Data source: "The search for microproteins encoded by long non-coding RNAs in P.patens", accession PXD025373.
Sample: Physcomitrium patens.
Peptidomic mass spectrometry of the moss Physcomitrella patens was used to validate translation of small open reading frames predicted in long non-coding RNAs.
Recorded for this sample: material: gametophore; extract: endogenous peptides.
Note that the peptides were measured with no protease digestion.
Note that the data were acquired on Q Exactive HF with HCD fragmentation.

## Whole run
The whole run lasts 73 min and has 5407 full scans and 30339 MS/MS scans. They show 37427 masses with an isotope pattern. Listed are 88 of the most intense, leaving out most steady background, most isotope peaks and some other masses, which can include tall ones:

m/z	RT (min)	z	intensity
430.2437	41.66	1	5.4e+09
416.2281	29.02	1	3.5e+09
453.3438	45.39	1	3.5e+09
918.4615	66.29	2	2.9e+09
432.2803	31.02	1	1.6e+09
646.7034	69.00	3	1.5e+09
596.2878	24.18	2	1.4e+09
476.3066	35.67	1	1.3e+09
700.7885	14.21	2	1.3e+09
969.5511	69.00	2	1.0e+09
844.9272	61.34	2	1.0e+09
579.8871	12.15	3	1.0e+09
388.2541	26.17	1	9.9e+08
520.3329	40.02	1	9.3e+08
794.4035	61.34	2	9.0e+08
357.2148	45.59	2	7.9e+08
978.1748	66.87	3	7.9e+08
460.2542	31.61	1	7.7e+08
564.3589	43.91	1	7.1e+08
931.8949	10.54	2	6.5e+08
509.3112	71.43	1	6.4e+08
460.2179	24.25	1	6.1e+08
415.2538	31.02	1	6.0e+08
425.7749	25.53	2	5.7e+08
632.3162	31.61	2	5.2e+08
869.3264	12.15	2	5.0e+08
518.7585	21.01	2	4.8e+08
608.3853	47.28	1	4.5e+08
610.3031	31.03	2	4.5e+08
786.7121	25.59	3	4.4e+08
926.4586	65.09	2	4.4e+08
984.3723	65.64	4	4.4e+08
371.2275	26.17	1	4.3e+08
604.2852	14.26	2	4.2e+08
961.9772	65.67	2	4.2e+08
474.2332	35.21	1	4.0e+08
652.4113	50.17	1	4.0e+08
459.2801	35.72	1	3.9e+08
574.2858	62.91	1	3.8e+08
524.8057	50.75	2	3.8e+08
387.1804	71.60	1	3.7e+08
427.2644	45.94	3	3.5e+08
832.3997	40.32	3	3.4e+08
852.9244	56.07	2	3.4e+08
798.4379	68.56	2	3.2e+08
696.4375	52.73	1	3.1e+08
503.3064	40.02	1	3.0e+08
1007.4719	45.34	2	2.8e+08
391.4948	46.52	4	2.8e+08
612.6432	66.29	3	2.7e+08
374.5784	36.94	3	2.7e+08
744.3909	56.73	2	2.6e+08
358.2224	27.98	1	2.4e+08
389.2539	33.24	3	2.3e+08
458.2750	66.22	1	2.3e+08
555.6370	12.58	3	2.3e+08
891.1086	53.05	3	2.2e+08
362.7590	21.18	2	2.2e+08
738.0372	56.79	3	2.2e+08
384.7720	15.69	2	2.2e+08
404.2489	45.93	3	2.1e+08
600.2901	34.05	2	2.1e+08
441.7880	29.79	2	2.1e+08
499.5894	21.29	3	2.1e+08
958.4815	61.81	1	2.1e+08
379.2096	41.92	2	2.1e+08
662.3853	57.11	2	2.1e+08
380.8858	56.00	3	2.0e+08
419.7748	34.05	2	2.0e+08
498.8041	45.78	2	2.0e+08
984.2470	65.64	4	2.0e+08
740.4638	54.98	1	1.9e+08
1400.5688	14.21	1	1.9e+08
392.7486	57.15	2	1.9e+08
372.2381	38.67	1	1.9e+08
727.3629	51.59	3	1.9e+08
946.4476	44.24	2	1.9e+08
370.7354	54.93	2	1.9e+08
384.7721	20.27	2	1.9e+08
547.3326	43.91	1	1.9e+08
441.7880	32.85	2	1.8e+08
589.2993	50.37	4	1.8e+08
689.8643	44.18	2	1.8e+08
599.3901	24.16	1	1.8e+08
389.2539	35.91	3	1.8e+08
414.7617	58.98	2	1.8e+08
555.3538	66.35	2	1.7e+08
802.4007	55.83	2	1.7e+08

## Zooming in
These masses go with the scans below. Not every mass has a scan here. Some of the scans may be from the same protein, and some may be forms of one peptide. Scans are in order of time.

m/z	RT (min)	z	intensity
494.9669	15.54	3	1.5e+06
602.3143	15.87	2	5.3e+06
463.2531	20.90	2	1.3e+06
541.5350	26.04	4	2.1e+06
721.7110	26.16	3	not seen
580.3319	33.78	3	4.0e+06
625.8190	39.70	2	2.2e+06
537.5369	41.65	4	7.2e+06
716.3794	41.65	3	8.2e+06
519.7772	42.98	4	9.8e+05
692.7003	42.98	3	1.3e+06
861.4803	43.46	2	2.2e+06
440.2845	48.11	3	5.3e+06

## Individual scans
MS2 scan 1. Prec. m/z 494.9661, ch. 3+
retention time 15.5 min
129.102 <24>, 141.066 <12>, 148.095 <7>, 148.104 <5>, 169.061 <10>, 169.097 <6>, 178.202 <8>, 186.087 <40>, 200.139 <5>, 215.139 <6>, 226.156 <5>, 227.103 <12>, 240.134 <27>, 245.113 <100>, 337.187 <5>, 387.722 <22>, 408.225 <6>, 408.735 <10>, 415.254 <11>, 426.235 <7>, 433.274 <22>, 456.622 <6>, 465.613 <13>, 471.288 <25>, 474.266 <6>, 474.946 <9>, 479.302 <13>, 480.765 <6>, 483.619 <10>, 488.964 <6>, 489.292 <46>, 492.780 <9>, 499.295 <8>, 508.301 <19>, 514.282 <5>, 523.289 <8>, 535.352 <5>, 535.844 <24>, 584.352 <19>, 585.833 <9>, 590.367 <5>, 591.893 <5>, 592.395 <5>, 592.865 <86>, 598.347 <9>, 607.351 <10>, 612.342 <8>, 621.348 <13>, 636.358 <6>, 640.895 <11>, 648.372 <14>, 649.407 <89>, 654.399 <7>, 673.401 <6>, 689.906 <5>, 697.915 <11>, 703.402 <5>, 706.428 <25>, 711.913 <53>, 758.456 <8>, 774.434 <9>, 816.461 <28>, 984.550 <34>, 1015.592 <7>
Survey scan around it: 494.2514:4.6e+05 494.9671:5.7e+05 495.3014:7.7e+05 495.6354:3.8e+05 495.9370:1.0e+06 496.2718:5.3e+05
First choice: ANLNLKRAKARLD
Estimated probability: 99%
Lower-ranked matches: -
From: ATP synthase epsilon chain, chloroplastic (atpE, Q6YXR2)
Peak identities: 169.061: b2-NH3, 186.087: b2, 415.254: y7++, 433.274: y11+++, 471.288: y12+++, 474.266: y4, 479.302: y8++, 488.964: parent-H2O+++, 489.292: parent-NH3+++, 535.844: y9++, 584.352: y5-H2O, 592.865: y10++, 640.895: y11-NH3++, 649.407: y11++, 654.399: b6, 673.401: y6, 697.915: y12-NH3++, 706.428: y12++

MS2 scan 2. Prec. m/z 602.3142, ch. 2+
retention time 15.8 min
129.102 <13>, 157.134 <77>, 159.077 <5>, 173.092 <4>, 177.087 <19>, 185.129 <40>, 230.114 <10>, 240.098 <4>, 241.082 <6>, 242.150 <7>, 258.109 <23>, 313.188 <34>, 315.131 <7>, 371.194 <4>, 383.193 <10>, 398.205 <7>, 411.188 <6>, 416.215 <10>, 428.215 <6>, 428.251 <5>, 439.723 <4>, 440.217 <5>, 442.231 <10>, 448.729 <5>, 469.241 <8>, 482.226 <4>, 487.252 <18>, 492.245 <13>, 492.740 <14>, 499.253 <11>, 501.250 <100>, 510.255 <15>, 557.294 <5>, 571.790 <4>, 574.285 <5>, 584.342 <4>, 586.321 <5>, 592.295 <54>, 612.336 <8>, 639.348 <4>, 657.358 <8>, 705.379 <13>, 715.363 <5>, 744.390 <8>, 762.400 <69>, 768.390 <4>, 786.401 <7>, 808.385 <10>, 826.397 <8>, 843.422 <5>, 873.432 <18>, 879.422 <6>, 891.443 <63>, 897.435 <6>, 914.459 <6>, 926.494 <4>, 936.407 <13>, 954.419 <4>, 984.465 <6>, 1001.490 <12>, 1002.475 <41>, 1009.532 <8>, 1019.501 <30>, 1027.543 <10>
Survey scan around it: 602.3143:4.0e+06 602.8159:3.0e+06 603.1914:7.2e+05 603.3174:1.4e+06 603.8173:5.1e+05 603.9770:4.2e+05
First choice: AIQEGIKEGTAS
Estimated probability: 99%
Lower-ranked matches: -
From: ATP synthase epsilon chain, chloroplastic (atpE, Q6YXR2)
Peak identities: 157.134: a2, 159.077: y2-H2O, 173.092: int TA, 177.087: y2, 185.129: b2, 230.114: int GTA, 240.098: int QE-H2O, 242.150: int IQ, 258.109: int QE, 313.188: b3, 315.131: int QEG, 371.194: int IQE, 416.215: int KEGT, 428.215: int IQEG, 428.251: int EGIK, 442.231: b4, 482.226: b5-NH3, 499.253: b5, 501.250: y10-H2O++, 510.255: y10++, 574.285: y6-H2O, 584.342: a6, 592.295: y6, 612.336: b6, 705.379: y7, 744.390: y8-H2O, 762.400: y8, 873.432: y9-H2O, 891.443: y9, 926.494: b9, 1001.490: y10-H2O, 1002.475: y10-NH3, 1009.532: b10-H2O, 1019.501: y10, 1027.543: b10

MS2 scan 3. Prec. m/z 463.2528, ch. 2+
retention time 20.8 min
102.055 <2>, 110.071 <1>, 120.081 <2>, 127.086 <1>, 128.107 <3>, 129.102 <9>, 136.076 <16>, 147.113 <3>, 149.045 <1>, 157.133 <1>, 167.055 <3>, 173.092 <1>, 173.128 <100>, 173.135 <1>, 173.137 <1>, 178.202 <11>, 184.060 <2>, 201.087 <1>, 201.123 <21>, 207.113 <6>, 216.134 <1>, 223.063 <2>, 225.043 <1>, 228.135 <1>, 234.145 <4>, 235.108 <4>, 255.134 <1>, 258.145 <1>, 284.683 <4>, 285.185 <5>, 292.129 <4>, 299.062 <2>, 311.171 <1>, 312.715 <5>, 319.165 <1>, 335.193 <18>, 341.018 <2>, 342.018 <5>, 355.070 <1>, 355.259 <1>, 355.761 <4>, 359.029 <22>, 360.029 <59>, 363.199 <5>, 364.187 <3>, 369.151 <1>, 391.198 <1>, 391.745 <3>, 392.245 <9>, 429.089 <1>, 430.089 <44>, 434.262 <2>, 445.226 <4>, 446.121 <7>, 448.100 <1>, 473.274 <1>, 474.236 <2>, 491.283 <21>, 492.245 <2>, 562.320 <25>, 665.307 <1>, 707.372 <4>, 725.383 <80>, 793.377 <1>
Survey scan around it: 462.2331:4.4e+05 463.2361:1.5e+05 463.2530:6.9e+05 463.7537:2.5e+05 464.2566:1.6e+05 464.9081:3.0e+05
First choice: SIYAGVTSK
Estimated probability: 99%
Lower-ranked matches: -
From: NAD(P)-binding domain-containing protein (LOC112291703, A0A7I3ZT80)
Peak identities: 129.102: y1-H2O, 136.076: imm(Y), 147.113: y1, 173.128: a2, 201.123: b2, 207.113: int YA-CO, 216.134: y2-H2O, 228.135: int AGV, 234.145: y2, 235.108: int YA, 258.145: int GVT, 292.129: int YAG, 335.193: y3, 363.199: y7++, 364.187: b3, 391.198: int YAGV, 434.262: y4, 473.274: y5-H2O, 474.236: b5-H2O, 491.283: y5, 492.245: b5, 562.320: y6, 707.372: y7-H2O, 725.383: y7

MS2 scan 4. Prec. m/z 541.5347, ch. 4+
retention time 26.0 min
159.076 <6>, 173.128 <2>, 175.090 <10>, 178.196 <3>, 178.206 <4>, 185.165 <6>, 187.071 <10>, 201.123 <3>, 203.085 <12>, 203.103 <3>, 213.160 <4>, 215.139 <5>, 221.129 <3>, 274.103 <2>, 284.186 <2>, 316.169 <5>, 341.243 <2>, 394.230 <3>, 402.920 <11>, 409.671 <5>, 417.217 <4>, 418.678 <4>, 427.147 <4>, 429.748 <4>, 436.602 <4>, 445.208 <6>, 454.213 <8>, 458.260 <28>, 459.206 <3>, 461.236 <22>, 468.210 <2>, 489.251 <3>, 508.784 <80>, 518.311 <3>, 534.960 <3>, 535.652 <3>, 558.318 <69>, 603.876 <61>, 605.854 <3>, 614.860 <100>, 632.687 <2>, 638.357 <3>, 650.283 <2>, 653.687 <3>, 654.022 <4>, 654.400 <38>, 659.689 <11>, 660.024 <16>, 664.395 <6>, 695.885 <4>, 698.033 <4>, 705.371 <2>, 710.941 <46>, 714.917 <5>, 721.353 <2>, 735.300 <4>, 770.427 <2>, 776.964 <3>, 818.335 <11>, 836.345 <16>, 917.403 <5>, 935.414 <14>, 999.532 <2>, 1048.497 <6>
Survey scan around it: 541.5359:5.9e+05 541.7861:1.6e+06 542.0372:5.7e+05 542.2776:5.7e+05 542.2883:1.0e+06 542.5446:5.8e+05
First choice: ADSADKM[Oxidation]TVLVTGAGGRTGRLA
Estimated probability: 99%
Lower-ranked matches: -
From: NAD(P)-binding domain-containing protein (LOC112291703, A0A7I3ZT80)
Peak identities: 159.076: a2, 173.128: int TV-CO, 185.165: int VL-CO, 187.071: b2, 201.123: int TV, 213.160: int VL, 274.103: b3, 394.230: y8++, 409.671: b8-H2O++, 418.678: b8++, 429.748: y9++, 458.260: y10++, 459.206: b9-H2O++, 468.210: b9++, 508.784: y11++, 558.318: y12++, 605.854: y13-H2O++, 614.860: y13++, 659.689: y20+++, 660.024: y20+++ isotope, 664.395: y14++, 698.033: y21+++, 714.917: y15++, 735.300: b7, 770.427: y8-NH3, 818.335: b8-H2O, 836.345: b8, 917.403: b9-H2O, 935.414: b9, 999.532: y11-NH3, 1048.497: b10

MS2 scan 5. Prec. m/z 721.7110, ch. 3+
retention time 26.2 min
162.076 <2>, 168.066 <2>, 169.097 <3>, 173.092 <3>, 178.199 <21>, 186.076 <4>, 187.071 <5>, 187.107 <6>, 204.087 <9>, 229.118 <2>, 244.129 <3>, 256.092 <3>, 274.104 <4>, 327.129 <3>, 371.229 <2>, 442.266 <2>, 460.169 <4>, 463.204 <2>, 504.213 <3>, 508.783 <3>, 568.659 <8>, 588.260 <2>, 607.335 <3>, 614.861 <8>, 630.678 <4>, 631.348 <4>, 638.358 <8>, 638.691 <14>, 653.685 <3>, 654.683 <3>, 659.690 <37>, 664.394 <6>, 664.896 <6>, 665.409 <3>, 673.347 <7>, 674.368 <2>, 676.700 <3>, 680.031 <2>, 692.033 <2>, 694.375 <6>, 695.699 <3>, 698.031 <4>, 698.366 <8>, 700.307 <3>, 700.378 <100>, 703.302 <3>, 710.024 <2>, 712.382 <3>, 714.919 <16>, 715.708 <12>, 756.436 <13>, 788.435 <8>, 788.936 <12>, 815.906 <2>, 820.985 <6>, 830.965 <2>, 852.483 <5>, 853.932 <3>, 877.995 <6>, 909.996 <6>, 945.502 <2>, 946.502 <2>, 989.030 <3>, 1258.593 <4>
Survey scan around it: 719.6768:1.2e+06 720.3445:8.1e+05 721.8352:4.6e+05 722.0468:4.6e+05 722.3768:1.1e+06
Same neutral mass as scan 4, in a different charge state and at about the same time. Recurring here: scan 4's b2, b3, y11++, y13++, y14++, y15++, y20+++ and y21+++.
First choice: ADSADKM[Oxidation]TVLVTGAGGRTGRLA
Estimated probability: 90%
Lower-ranked matches: -
From: NAD(P)-binding domain-containing protein (LOC112291703, A0A7I3ZT80)
Peak identities: 187.071: b2, 256.092: b3-H2O, 274.104: b3, 327.129: b4-H2O, 371.229: int LVTG, 460.169: b5, 508.783: y11++, 588.260: b6, 614.861: y13++, 630.678: y19+++, 659.690: y20+++, 664.394: y14++, 664.896: y14++ isotope, 698.031: y21+++, 698.366: y21+++ isotope, 700.378: parent-CH4SO+++, 714.919: y15++, 715.708: parent-H2O+++, 756.436: y16-CH4SO++, 788.435: y16++, 788.936: y16++ isotope, 852.483: y17++, 877.995: y18-CH4SO++, 909.996: y18++, 989.030: y20++

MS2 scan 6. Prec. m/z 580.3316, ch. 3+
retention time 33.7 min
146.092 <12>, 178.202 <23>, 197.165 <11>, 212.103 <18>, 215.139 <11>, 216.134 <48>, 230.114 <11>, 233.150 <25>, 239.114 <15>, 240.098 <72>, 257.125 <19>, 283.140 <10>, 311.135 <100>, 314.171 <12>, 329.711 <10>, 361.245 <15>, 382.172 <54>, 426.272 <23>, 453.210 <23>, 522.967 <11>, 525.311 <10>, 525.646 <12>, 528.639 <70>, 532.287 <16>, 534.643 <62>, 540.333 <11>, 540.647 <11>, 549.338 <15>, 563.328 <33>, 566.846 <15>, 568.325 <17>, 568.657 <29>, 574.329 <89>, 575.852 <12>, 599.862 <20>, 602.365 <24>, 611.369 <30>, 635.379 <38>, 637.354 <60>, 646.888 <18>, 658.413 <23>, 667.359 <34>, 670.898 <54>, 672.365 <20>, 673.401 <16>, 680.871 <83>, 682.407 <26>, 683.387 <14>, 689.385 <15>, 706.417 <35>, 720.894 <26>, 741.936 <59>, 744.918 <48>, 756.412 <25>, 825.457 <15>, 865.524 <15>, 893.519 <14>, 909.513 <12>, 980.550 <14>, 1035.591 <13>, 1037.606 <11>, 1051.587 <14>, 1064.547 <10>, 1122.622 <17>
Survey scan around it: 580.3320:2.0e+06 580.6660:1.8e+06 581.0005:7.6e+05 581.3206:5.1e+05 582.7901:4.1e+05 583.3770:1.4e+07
First choice: QQAAAATPRSVPLSKLT
Estimated probability: 99%
Lower-ranked matches: -
From: 2-oxoglutarate dehydrogenase, mitochondrial (LOC112275989, A0A2K1IIE6)
Peak identities: 215.139: y2-H2O, 216.134: int SK, 233.150: y2, 239.114: b2-H2O, 240.098: b2-NH3, 257.125: b2, 311.135: b3-NH3, 329.711: y6++, 361.245: y3, 382.172: b4-NH3, 426.272: int PLSK, 453.210: b5-NH3, 532.287: b11-H2O++, 540.333: y10-H2O++, 549.338: y10++, 574.329: parent-H2O+++, 599.862: y11++, 635.379: y12++, 637.354: b13-H2O++, 658.413: y6, 670.898: y13++, 680.871: b14-H2O++, 706.417: y14++, 741.936: y15++, 744.918: b15-H2O++, 1064.547: b11-NH3

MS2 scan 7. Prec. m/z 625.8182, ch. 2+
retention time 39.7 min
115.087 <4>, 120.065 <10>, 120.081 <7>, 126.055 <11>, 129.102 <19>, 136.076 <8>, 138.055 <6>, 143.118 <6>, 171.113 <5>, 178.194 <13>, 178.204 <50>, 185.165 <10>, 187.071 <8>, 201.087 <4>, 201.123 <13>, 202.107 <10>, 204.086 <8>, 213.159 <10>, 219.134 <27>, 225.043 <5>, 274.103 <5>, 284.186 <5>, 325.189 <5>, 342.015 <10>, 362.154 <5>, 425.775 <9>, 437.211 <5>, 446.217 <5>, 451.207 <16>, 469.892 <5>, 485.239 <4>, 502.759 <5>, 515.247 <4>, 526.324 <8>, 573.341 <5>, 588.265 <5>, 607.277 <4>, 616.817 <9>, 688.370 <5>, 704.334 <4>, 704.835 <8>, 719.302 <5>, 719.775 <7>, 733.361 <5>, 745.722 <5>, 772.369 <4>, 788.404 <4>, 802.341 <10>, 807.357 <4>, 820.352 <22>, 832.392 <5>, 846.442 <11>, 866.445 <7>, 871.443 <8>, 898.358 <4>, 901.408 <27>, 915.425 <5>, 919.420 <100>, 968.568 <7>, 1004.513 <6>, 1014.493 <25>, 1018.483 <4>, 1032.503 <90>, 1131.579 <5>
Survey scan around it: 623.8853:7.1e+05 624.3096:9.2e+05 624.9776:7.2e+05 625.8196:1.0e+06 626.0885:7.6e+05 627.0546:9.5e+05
Compared with scan 5, the neutral mass is about 912.49 Da lighter. Shared peaks include that scan's b2, b3 and b6.
First choice: ADSADKMTVLVT
Estimated probability: 99%
Lower-ranked matches: -
From: NAD(P)-binding domain-containing protein (LOC112291703, A0A7I3ZT80)
Peak identities: 120.065: y1, 185.165: int VL-CO, 187.071: b2, 201.123: y2-H2O, 213.159: int VL, 219.134: y2, 274.103: b3, 451.207: b9-H2O++, 588.265: b6, 616.817: parent-H2O++, 719.302: b7, 802.341: b8-H2O, 820.352: b8, 901.408: b9-H2O, 919.420: b9, 1004.513: a10, 1014.493: b10-H2O, 1032.503: b10, 1131.579: b11

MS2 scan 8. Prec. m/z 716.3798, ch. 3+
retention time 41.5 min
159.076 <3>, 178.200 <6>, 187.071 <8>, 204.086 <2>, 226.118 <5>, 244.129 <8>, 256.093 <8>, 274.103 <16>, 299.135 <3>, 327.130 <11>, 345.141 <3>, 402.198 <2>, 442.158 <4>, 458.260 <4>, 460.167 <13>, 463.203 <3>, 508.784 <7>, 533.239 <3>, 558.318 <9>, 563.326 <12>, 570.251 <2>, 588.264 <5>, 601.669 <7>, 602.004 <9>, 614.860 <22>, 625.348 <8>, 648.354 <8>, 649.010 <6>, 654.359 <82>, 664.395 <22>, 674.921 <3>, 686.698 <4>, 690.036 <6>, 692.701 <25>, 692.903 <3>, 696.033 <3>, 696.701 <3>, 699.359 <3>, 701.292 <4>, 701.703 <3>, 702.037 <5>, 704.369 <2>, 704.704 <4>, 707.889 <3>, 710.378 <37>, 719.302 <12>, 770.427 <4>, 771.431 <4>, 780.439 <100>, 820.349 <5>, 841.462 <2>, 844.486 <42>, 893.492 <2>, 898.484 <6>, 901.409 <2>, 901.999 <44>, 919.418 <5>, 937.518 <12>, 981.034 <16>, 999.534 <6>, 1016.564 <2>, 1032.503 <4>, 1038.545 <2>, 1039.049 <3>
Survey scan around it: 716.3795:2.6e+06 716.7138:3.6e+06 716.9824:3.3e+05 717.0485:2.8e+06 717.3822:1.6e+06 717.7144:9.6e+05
Relative to scan 4, the neutral mass is about 15.99 Da lighter. The peaks in common include scan 4's b2, b3, y10++, y11++, y12++, y13++ and y14++. Moved by the same mass, divided by the ion's charge: that scan's b7 to 719.302, b8 to 820.349, b9 to 919.418, b10 to 1032.503, y20+++ to 654.359.
First choice: ADSADKMTVLVTGAGGRTGRLA
Estimated probability: 99%
Lower-ranked matches: -
From: NAD(P)-binding domain-containing protein (LOC112291703, A0A7I3ZT80)
Peak identities: 159.076: a2, 187.071: b2, 244.129: int DK, 256.093: b3-H2O, 274.103: b3, 327.130: b4-H2O, 345.141: b4, 402.198: int SADK, 442.158: b5-H2O, 458.260: y10++, 460.167: b5, 508.784: y11++, 558.318: y12++, 570.251: b6-H2O, 588.264: b6, 614.860: y13++, 625.348: y19+++, 654.359: y20+++, 664.395: y14++, 692.701: y21+++, 701.292: b7-H2O, 710.378: parent-H2O+++, 719.302: b7, 770.427: y8-NH3, 771.431: y16-H2O++, 780.439: y16++, 820.349: b8, 841.462: y9-NH3, 844.486: y17++, 893.492: y18-NH3++, 898.484: y10-NH3, 901.409: b9-H2O, 901.999: y18++, 919.418: b9, 937.518: y19++, 981.034: y20++, 999.534: y11-NH3, 1016.564: y11, 1032.503: b10, 1038.545: y21++, 1039.049: y21++ isotope

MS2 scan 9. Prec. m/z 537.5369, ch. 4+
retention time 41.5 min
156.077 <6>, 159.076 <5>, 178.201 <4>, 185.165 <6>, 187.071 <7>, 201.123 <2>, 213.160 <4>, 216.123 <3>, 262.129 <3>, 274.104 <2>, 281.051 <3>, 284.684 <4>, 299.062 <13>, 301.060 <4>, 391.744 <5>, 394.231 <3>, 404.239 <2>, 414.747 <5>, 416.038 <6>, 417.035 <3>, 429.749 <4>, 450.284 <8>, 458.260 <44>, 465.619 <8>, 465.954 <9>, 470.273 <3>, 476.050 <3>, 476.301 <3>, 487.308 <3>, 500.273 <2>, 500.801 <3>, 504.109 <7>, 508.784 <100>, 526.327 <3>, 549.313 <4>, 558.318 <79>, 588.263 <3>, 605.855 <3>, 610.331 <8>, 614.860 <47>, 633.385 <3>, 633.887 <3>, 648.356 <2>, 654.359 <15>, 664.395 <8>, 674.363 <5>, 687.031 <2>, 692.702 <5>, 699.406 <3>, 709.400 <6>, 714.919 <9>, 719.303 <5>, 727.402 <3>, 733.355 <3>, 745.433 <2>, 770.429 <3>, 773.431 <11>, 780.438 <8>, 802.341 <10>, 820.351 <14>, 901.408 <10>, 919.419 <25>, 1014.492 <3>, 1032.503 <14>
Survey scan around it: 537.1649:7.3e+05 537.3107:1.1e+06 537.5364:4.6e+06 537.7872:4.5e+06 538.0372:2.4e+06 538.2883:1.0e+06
The same neutral mass as scan 8, at another charge and at about the same time. The peaks in common include scan 8's y10++, y11++, y12++, y13++, y14++, y16++, y20+++ and y21+++.
First choice: ADSADKMTVLVTGAGGRTGRLA
Estimated probability: 99%
Lower-ranked matches: -
From: NAD(P)-binding domain-containing protein (LOC112291703, A0A7I3ZT80)
Peak identities: 159.076: a2, 185.165: int VL-CO, 187.071: b2, 201.123: int TV, 213.160: int VL, 274.104: b3, 394.231: y8++, 429.749: y9++, 458.260: y10++, 508.784: y11++, 549.313: y12-H2O++, 558.318: y12++, 588.263: b6, 605.855: y13-H2O++, 614.860: y13++, 654.359: y20+++, 664.395: y14++, 692.702: y21+++, 714.919: y15++, 719.303: b7, 770.429: y8-NH3, 780.438: y16++, 802.341: b8-H2O, 820.351: b8, 901.408: b9-H2O, 919.419: b9, 1014.492: b10-H2O, 1032.503: b10

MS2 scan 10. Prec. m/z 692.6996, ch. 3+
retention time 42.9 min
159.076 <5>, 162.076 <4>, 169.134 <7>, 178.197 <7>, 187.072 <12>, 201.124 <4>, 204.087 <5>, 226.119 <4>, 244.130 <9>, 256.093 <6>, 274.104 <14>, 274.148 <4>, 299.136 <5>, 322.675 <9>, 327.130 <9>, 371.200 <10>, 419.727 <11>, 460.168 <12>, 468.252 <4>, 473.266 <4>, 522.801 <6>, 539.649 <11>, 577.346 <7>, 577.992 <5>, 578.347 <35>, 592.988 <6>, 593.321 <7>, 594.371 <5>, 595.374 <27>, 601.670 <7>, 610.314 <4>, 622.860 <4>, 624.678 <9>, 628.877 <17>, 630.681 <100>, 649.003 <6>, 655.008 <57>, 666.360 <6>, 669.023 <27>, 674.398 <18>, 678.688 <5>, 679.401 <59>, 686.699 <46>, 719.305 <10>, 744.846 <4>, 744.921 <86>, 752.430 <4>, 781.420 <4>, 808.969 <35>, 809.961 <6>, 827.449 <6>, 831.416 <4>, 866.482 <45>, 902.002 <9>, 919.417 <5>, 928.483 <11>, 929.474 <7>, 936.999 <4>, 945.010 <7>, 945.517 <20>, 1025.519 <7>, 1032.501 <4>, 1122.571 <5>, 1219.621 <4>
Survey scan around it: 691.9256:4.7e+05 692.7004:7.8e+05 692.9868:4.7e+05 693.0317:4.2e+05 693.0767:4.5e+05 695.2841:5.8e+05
Relative to scan 8, this peptide measures about 71.04 Da lighter. Shared peaks include that scan's b2, b3, b5, b7, b9 and b10. Shifted by that mass, divided by the ion's charge: scan 8's y11 to 945.517 (y10 here), y11++ to 473.266 (y10++ here), y12++ to 522.801 (y11++ here), y14++ to 628.877 (y13++ here), y16++ to 744.921 (y15++ here).
First choice: ADSADKMTVLVTGAGGRTGRL
Estimated probability: 99%
Lower-ranked matches: -
From: NAD(P)-binding domain-containing protein (LOC112291703, A0A7I3ZT80)
Peak identities: 159.076: a2, 187.072: b2, 201.124: int TV, 244.130: int DK, 256.093: b3-H2O, 274.104: b3, 327.130: b4-H2O, 460.168: b5, 473.266: y10++, 522.801: y11++, 601.670: y18+++, 628.877: y13++, 630.681: y19+++, 669.023: y20+++, 679.401: y14++, 686.699: parent-H2O+++, 719.305: b7, 744.921: y15++, 808.969: y16++, 827.449: y9-NH3, 866.482: y17++, 902.002: y18++, 919.417: b9, 936.999: y19-NH3++, 945.517: y10, 1032.501: b10

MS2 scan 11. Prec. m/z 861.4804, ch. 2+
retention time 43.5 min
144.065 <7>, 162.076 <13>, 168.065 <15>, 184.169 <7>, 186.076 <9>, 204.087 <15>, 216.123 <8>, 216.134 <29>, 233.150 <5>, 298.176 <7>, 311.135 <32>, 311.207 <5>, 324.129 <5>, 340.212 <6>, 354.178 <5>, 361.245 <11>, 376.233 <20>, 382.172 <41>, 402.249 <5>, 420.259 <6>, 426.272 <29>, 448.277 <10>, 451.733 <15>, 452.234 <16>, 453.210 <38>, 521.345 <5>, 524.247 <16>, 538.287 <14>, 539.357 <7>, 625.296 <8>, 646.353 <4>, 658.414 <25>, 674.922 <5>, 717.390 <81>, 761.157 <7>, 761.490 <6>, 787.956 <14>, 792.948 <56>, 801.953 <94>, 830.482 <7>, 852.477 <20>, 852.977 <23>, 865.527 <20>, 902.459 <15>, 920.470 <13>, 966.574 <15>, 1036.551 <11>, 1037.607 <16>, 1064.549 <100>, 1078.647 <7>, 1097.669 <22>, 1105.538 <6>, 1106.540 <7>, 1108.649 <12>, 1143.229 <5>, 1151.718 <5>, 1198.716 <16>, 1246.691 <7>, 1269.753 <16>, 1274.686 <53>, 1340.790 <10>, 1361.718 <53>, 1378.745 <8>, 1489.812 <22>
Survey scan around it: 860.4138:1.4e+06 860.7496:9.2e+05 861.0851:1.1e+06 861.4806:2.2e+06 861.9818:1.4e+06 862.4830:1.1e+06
Relative to scan 6, the neutral mass is about 17.03 Da lighter. The peaks in common include scan 6's y2, y3 and y6.
First choice: [Gln->pyro-Glu]-QQAAAATPRSVPLSKLT
Estimated probability: 99%
Lower-ranked matches: -
From: 2-oxoglutarate dehydrogenase, mitochondrial (LOC112275989, A0A2K1IIE6)
Peak identities: 216.134: int SK, 233.150: y2, 298.176: int PLS, 311.135: b3, 354.178: a4, 361.245: y3, 382.172: b4, 426.272: int PLSK, 448.277: y4, 453.210: b5, 524.247: b6, 539.357: int PLSKL, 625.296: b7, 658.414: y6, 792.948: b16-H2O++, 801.953: b16++, 852.477: parent-H2O++, 852.977: parent-H2O++ isotope, 1036.551: a11, 1064.549: b11, 1097.669: y10, 1198.716: y11, 1246.691: a13, 1269.753: y12, 1274.686: b13, 1340.790: y13, 1361.718: b14, 1489.812: b15

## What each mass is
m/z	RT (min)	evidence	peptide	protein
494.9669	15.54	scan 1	ANLNLKRAKARLD	atpE
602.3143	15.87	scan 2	AIQEGIKEGTAS	atpE
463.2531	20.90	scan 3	SIYAGVTSK	NAD(P)-binding domain-containing protein (A0A7I3ZT80)
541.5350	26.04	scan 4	ADSADKM[Oxidation]TVLVTGAGGRTGRLA	NAD(P)-binding domain-containing protein (A0A7I3ZT80)
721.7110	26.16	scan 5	ADSADKM[Oxidation]TVLVTGAGGRTGRLA	NAD(P)-binding domain-containing protein (A0A7I3ZT80)
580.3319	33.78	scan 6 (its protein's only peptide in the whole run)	QQAAAATPRSVPLSKLT	2-oxoglutarate dehydrogenase, mitochondrial (A0A2K1IIE6) (rests on one peptide)
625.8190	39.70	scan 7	ADSADKMTVLVT	NAD(P)-binding domain-containing protein (A0A7I3ZT80)
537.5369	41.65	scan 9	ADSADKMTVLVTGAGGRTGRLA	NAD(P)-binding domain-containing protein (A0A7I3ZT80)
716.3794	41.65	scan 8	ADSADKMTVLVTGAGGRTGRLA	NAD(P)-binding domain-containing protein (A0A7I3ZT80)
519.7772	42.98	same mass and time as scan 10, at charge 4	ADSADKMTVLVTGAGGRTGRL	NAD(P)-binding domain-containing protein (A0A7I3ZT80)
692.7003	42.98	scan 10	ADSADKMTVLVTGAGGRTGRL	NAD(P)-binding domain-containing protein (A0A7I3ZT80)
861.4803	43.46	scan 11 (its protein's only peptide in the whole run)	[Gln->pyro-Glu]-QQAAAATPRSVPLSKLT	2-oxoglutarate dehydrogenase, mitochondrial (A0A2K1IIE6) (rests on one peptide)
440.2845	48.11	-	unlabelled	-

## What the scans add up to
- Scans 1 and 2: 2 peptides of ATP synthase epsilon chain, chloroplastic (atpE, Q6YXR2). These scans cover residues 116-140 of its 140 residues.
- Scans 3, 4, 5, 7, 8, 9 and 10: 4 peptides of NAD(P)-binding domain-containing protein (LOC112291703, A0A7I3ZT80). These scans cover residues 137-158 and 381-389 of its 390 residues.